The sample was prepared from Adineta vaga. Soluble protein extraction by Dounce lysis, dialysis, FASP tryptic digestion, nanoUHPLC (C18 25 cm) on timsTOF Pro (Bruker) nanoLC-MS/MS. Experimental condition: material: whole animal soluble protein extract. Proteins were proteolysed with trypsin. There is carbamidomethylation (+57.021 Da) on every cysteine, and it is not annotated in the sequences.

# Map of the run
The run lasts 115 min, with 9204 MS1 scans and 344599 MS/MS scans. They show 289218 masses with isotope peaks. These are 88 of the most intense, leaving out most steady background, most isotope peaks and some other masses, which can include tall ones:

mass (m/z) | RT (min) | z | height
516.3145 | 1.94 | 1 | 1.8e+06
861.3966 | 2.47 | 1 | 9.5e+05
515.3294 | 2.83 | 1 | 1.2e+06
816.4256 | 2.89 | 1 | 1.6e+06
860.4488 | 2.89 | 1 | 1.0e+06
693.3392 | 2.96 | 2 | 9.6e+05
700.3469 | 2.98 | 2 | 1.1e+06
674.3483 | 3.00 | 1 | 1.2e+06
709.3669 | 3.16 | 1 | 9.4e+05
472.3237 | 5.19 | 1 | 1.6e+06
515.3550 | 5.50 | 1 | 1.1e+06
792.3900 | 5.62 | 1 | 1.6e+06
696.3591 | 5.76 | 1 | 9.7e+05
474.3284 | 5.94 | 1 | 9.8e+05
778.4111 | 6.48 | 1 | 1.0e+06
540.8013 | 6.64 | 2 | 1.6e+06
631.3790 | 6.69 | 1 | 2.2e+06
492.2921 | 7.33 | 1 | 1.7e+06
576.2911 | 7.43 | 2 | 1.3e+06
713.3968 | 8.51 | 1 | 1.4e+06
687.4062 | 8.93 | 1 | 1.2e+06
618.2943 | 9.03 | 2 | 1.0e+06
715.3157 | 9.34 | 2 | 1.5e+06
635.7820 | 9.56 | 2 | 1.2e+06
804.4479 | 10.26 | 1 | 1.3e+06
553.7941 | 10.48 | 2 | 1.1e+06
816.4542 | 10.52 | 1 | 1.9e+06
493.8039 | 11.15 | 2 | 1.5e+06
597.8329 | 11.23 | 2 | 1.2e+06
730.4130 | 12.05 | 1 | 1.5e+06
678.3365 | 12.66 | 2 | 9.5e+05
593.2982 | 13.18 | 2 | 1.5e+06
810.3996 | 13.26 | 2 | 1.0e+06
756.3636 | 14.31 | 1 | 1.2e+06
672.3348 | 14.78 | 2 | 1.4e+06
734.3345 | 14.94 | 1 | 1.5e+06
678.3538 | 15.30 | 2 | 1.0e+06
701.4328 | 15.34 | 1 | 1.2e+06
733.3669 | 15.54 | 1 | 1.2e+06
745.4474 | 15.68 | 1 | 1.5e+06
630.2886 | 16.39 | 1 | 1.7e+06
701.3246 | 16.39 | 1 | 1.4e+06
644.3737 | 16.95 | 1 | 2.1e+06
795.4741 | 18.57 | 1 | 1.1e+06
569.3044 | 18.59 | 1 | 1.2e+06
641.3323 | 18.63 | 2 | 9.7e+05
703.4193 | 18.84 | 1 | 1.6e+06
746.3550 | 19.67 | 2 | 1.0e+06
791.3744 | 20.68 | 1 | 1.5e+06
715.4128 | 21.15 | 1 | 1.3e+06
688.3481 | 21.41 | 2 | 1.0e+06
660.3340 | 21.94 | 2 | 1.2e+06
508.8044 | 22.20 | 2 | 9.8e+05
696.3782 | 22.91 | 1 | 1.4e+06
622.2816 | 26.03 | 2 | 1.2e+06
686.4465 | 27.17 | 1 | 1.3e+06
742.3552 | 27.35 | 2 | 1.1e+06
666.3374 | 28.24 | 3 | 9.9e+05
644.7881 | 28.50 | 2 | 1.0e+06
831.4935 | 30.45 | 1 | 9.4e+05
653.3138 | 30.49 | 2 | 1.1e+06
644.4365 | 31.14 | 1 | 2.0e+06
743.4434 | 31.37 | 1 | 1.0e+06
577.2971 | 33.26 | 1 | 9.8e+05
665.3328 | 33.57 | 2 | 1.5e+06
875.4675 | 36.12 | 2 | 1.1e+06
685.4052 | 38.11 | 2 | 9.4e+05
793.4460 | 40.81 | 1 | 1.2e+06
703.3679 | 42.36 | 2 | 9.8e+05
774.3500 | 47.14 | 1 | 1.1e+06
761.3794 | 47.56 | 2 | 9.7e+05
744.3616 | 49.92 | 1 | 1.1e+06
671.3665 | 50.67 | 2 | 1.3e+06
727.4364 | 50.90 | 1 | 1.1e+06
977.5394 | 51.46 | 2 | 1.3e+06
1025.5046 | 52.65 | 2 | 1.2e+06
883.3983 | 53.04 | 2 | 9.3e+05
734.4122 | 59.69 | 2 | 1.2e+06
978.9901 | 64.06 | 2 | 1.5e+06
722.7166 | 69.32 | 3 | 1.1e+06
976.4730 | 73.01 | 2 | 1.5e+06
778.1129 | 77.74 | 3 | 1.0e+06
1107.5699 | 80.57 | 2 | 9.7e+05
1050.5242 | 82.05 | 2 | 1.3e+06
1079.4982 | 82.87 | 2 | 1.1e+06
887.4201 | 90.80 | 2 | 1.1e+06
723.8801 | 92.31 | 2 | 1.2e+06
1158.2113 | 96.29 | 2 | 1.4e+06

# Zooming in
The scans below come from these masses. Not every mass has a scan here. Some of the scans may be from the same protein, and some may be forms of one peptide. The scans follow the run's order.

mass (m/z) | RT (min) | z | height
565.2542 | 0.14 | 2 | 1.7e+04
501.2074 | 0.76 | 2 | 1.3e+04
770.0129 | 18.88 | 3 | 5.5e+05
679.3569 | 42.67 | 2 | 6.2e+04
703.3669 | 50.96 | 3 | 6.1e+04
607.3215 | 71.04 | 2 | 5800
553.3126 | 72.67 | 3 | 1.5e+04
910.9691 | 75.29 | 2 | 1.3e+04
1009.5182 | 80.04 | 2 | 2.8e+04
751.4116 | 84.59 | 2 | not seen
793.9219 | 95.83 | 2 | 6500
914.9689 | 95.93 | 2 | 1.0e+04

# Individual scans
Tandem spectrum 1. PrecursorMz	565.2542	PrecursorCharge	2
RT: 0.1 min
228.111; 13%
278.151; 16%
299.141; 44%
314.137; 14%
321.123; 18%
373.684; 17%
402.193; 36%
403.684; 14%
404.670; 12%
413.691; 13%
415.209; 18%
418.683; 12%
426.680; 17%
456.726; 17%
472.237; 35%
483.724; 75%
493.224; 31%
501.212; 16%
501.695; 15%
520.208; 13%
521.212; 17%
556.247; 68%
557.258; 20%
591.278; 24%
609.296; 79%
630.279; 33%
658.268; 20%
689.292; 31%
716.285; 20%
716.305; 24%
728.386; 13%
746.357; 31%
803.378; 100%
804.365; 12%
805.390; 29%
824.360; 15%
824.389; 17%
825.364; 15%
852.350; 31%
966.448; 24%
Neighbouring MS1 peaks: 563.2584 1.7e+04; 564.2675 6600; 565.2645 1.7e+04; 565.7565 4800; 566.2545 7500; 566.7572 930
Peaks accounted for:
y2 278.15
y3 415.21
y4 472.24
y5 609.30
y6 746.36
y6++ 373.68
y7 803.38
y7++ 402.19
y8 966.45
y8++ 483.72
b4 521.21
b5 658.27
b7 852.35
b7++ 426.68
y4-NH3++ 228.11
a2 299.14
a4 493.22
a5 630.28
a7 824.36
p-H2O++ 556.25
a7 13C 825.36
Possible identities:
1. YYGHHGHMK [very high, 99%]
From: VWFA domain-containing protein (VCS650_LOCUS3852, A0A813SL73, Adineta steineri)

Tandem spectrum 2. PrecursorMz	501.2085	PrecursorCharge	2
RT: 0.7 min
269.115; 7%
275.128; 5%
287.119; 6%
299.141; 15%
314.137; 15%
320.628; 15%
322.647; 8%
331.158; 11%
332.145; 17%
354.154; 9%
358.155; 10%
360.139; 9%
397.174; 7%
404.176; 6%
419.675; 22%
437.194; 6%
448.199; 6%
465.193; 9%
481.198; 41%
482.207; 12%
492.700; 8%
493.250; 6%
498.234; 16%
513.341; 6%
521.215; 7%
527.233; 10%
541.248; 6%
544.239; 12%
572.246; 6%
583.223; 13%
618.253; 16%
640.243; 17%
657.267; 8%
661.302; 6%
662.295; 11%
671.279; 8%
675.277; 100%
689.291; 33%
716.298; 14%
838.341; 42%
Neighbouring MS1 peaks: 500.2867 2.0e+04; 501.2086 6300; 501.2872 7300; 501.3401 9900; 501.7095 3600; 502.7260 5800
Relative to scan 1, the neutral mass is about 128.09 Da lighter. Shared peaks include that scan's b4. Moved by the same mass: that scan's y3 to 287.12 (y2 here), y5 to 481.20 (y4 here), y6 to 618.25 (y5 here), y7 to 675.28 (y6 here), y8 to 838.34 (y7 here).
Peaks accounted for:
y2 287.12
y4 481.20
y5 618.25
y6 675.28
y7 838.34
y7++ 419.68
b4 521.22
b6++ 358.16
a2 299.14
p-NH3++ 492.70
int GHH 332.15
Possible identities:
1. YYGHHGHM [very high, 99%]
From: VWFA domain-containing protein (VCS650_LOCUS3852, A0A813SL73, Adineta steineri)

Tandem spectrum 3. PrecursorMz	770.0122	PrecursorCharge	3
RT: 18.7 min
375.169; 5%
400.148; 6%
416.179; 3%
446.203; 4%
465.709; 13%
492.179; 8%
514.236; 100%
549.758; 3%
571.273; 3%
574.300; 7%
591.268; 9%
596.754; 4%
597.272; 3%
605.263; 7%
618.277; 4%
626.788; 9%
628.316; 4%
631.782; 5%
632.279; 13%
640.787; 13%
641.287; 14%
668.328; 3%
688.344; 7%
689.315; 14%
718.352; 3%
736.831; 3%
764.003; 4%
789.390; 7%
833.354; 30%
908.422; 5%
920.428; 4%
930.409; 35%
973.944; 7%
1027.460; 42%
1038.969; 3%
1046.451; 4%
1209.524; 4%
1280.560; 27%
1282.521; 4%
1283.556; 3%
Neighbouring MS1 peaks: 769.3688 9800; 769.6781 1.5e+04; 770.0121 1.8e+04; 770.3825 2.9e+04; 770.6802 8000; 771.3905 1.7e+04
Peaks accounted for:
y3 400.15
y8 833.35
y9 930.41
y9++ 465.71
y10 1027.46
y10++ 514.24
y11++ 549.76
y14++ 736.83
y17++ 908.42
y18++ 973.94
b5 492.18
b10 1046.45
b11 1209.52
b11++ 605.26
b12 1280.56
b12++ 640.79
b13++ 689.32
b11-NH3++ 596.75
b12-H2O++ 631.78
b12-NH3++ 632.28
p-NH3+++ 764.00
int PNY 375.17
int PNYA 446.20
int PGAAHH 571.27
b12++ 13C 641.29
Possible identities:
1. SGSQ(+0.98)MTNKPNYAPPPGAAHHDE with an M+1 precursor [high, 90%]
From: a variant or close relative of LIM zinc-binding domain-containing protein (EDS130_LOCUS13310, A0A814SZD4, Adineta ricciae)

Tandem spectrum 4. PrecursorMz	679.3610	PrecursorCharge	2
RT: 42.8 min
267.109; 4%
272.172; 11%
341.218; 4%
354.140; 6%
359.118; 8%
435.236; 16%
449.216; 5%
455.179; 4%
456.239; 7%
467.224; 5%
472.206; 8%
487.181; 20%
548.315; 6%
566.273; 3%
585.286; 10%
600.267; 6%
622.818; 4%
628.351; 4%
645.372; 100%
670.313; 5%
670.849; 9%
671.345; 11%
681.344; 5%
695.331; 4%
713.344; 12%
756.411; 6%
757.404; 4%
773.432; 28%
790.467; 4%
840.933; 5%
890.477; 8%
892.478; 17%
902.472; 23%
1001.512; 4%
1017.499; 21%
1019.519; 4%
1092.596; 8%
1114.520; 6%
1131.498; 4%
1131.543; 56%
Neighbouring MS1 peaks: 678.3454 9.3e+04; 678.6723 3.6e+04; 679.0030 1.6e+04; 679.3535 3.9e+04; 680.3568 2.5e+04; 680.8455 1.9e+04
Peaks accounted for:
y2 272.17
y3 435.24
y4 548.32
y5 645.37
y6 773.43
y7 902.47
y8 1017.50
y9 1131.54
y9++ 566.27
y10++ 622.82
b3 341.22
b4 456.24
b5 585.29
b6 713.34
y5-NH3 628.35
y6-NH3 756.41
y9-NH3 1114.52
b6-H2O 695.33
p-NH3++ 670.85
int NDE 359.12
int LNDE 472.21
int NDEQ 487.18
Possible identities:
1. LLNDEQPLYPR [very high, 99%]
From: Basement membrane-specific heparan sulfate proteoglycan core protein (OKA104_LOCUS14929, A0A818XBP1, Adineta steineri)
Probably co-isolated: EHSIPFLETSAK, 2+, precursor 679.85. Ions: b2 267.11, b3 354.14, b4 467.22, y8 892.48, y10 1092.60

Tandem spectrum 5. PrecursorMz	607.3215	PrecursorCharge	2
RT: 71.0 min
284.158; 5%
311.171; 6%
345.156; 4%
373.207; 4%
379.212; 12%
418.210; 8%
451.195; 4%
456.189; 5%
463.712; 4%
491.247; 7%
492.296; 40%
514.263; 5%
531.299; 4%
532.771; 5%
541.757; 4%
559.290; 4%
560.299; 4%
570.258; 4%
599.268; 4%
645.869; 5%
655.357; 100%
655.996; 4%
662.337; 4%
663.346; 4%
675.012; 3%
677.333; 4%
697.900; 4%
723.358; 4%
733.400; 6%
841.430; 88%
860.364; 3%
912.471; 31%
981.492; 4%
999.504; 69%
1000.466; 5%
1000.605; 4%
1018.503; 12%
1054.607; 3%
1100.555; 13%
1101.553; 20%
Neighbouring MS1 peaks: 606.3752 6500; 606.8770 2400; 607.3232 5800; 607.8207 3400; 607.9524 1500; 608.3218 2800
Peaks accounted for:
y3 379.21
y4 492.30
y5 655.36
y6 841.43
y7 912.47
y8 999.50
y9 1100.56
b4 373.21
b5 559.29
y8-H2O 981.49
y8-H2O++ 491.25
b3-H2O 284.16
int SAW 345.16
Possible identities:
1. LTSAWYLFGR [very high, 99%]
From: Ran guanine nucleotide release factor (XAT740_LOCUS23567, A0A814W200, Adineta ricciae)

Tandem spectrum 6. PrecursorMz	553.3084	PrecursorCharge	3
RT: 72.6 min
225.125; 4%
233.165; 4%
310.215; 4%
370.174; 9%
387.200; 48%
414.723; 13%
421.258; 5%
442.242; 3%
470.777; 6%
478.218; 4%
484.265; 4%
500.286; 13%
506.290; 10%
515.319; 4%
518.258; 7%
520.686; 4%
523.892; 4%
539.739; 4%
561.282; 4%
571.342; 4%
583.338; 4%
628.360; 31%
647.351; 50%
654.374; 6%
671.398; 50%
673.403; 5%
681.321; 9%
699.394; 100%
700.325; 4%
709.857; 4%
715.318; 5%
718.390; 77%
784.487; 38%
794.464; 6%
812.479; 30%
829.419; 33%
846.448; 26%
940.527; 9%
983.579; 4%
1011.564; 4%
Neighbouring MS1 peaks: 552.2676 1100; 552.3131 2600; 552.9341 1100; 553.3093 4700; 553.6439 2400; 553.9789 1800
Peaks accounted for:
y3 387.20
y4 500.29
y5 647.35
y6 718.39
y7 846.45
b5 571.34
b6 628.36
b7 699.39
b8 812.48
b9 940.53
b9++ 470.78
b10 1011.56
b10++ 506.29
y3-NH3 370.17
y7-NH3 829.42
y7-H2O++ 414.72
b8-H2O 794.46
a7 671.40
a8 784.49
a10 983.58
Possible identities:
1. RPLFGGAIQAFLPDR [very high, 99%]
From: Ran guanine nucleotide release factor (XAT740_LOCUS23567, A0A814W200, Adineta ricciae)

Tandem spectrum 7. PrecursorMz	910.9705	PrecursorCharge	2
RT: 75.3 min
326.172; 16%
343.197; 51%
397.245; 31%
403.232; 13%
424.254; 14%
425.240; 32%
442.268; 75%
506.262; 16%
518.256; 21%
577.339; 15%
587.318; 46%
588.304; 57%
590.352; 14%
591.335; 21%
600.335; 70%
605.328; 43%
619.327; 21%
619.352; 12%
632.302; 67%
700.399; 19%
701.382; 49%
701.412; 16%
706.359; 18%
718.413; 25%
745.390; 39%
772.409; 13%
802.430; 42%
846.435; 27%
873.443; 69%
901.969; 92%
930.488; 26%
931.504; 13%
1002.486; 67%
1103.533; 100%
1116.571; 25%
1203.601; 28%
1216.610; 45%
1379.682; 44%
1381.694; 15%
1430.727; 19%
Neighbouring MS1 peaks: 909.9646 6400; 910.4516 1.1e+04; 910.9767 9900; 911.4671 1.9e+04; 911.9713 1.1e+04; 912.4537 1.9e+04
Peaks accounted for:
y3 403.23
y4 518.26
y5 632.30
y6 745.39
y7 873.44
y8 1002.49
y9 1103.53
y10 1216.61
y11 1379.68
b3 343.20
b4 442.27
b5 605.33
b6 718.41
b3-NH3 326.17
b4-H2O 424.25
b4-NH3 425.24
b5-H2O 587.32
b5-NH3 588.30
b6-H2O 700.40
b6-NH3 701.38
b7-NH3 802.43
b8-H2O 930.49
a5 577.34
p-H2O++ 901.97
Possible identities:
1. QTLVYITEQLNDLDR [very high, 99%]
From: Uncharacterized protein (EDS130_LOCUS24508, A0A814MLI6, Adineta ricciae)
Probably co-isolated: MFIGGLSWQTTPENLK, 2+, precursor 911.47. Ions: y5 600.34, b6 619.33, b7 706.36, y9 1116.57, y10 1203.60, y13 1430.73

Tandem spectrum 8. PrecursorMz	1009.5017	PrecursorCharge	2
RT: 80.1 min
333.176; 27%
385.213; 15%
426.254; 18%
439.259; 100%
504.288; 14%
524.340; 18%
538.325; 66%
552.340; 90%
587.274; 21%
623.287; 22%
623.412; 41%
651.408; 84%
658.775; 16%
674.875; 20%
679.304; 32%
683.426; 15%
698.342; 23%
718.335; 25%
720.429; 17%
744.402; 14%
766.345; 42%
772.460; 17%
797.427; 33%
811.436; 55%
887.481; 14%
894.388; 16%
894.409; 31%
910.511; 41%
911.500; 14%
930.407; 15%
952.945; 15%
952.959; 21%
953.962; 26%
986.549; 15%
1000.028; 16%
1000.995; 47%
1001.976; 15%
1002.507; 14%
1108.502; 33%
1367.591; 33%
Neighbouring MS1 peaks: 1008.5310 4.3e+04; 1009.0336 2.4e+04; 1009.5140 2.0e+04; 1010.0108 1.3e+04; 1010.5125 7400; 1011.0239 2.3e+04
Peaks accounted for: none made
Possible identities: unknown

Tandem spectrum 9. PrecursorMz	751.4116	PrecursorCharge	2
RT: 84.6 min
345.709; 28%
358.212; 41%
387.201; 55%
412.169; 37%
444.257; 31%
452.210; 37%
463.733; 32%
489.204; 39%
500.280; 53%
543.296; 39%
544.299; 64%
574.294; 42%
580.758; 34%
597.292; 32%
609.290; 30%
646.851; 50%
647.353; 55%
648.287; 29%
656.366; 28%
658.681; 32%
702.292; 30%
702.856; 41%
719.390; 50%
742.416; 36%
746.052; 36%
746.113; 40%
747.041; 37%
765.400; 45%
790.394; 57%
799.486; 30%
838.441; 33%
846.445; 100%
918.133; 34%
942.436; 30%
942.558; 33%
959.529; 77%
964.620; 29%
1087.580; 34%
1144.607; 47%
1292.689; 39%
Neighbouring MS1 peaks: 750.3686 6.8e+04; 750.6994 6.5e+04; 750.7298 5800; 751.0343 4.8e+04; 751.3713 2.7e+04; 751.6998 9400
Compared with scan 6, this peptide measures about 156.09 Da lighter. Recurring here: scan 6's y3, y4, y5 and y7. Moved by the same mass: scan 6's b7 to 543.30 (b6 here).
Peaks accounted for:
y3 387.20
y4 500.28
y5 647.35
y7 846.45
y8 959.53
y10 1087.58
y10++ 544.30
y11 1144.61
b3 358.21
b6 543.30
b7 656.37
b9-NH3 838.44
p-H2O++ 742.42
Possible identities:
1. PLFGGAIQAFLPDR [very high, 99%]
From: Ran guanine nucleotide release factor (XAT740_LOCUS23567, A0A814W200, Adineta ricciae)

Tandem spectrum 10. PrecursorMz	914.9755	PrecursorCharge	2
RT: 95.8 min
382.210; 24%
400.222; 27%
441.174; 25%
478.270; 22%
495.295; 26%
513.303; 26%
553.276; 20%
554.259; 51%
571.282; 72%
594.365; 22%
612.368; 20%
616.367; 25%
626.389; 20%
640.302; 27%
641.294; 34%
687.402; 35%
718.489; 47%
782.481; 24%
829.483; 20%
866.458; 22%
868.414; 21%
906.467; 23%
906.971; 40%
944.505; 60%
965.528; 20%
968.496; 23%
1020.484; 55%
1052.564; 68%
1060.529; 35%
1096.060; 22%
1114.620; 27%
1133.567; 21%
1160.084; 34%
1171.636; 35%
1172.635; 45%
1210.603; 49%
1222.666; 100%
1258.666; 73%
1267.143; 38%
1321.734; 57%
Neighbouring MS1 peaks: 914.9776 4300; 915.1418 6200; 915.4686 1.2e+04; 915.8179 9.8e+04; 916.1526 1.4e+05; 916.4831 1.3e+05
Peaks accounted for:
y5 616.37
y6 687.40
y9 944.51
y11 1114.62
y12 1171.64
y13 1258.67
b6 571.28
b5-NH3 441.17
b6-H2O 553.28
b6-NH3 554.26
b7-H2O 640.30
b7-NH3 641.29
b10-NH3 868.41
p-NH3++ 906.47
p-NH3++ 13C 906.97
y12 13C 1172.64
Possible identities:
1. GGQTNLSGGIEAGANLLEK [high, 90%]
From: VWFA domain-containing protein (VCS650_LOCUS3852, A0A813SL73, Adineta steineri)

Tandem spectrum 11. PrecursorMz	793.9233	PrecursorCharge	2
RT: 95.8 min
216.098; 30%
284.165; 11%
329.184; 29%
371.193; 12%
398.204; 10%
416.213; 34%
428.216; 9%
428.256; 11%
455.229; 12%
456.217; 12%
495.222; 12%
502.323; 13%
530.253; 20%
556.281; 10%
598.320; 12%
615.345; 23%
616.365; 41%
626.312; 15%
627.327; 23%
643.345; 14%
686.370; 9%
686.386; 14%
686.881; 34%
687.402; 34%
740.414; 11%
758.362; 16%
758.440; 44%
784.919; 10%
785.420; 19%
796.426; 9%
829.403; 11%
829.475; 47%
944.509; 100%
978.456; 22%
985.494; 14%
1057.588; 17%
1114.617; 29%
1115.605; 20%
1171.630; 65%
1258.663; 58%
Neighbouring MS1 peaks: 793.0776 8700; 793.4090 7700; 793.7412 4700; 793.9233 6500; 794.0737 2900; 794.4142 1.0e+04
Relative to scan 10, this peptide measures about 242.10 Da lighter. The peaks in common include that scan's y5, y6, y9, y11, y12 and y13. Shifted by that mass: scan 10's b6 to 329.18 (b3 here).
Peaks accounted for:
y4 502.32
y5 616.37
y6 687.40
y9 944.51
y10 1057.59
y11 1114.62
y12 1171.63
y13 1258.66
y14++ 686.37
b2 216.10
b3 329.18
b4 416.21
b6 530.25
b7 643.35
b4-H2O 398.20
b5-H2O 455.23
b5-NH3 456.22
b7-NH3 626.31
a7 615.35
p-H2O++ 784.92
p-NH3++ 785.42
int GIEA 371.19
Possible identities:
1. TNLSGGIEAGANLLEK [high, 95%]
From: VWFA domain-containing protein (VCS650_LOCUS3852, A0A813SL73, Adineta steineri)

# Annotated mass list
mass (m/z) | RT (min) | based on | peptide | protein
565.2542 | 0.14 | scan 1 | YYGHHGHMK | VWFA domain-containing protein (A0A813SL73)
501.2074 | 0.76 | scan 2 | YYGHHGHM | VWFA domain-containing protein (A0A813SL73)
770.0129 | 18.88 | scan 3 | SGSQ(+0.98)MTNKPNYAPPPGAAHHDE with an M+1 precursor | a variant or close relative of LIM zinc-binding domain-containing protein (A0A814SZD4)
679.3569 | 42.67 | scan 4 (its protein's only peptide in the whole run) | LLNDEQPLYPR | Basement membrane-specific heparan sulfate proteoglycan core protein (A0A818XBP1) (rests on one peptide)
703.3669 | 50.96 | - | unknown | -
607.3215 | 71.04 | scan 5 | LTSAWYLFGR | Ran guanine nucleotide release factor (A0A814W200)
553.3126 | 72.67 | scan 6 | RPLFGGAIQAFLPDR | Ran guanine nucleotide release factor (A0A814W200)
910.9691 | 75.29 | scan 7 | QTLVYITEQLNDLDR | Uncharacterized protein (A0A814MLI6)
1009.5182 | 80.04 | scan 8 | unknown | -
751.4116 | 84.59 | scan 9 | PLFGGAIQAFLPDR | Ran guanine nucleotide release factor (A0A814W200)
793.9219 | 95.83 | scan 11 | TNLSGGIEAGANLLEK | VWFA domain-containing protein (A0A813SL73)
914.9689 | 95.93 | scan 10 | GGQTNLSGGIEAGANLLEK | VWFA domain-containing protein (A0A813SL73)

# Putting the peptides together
- Scans 1, 2, 10 and 11: 4 peptides of VWFA domain-containing protein (VCS650_LOCUS3852, A0A813SL73, Adineta steineri). These scans cover residues 122-140 and 486-494 of its 509 residues.
- Scans 5, 6 and 9: 3 peptides of Ran guanine nucleotide release factor (XAT740_LOCUS23567, A0A814W200, Adineta ricciae). These scans cover residues 6-20 and 100-109 of its 199 residues.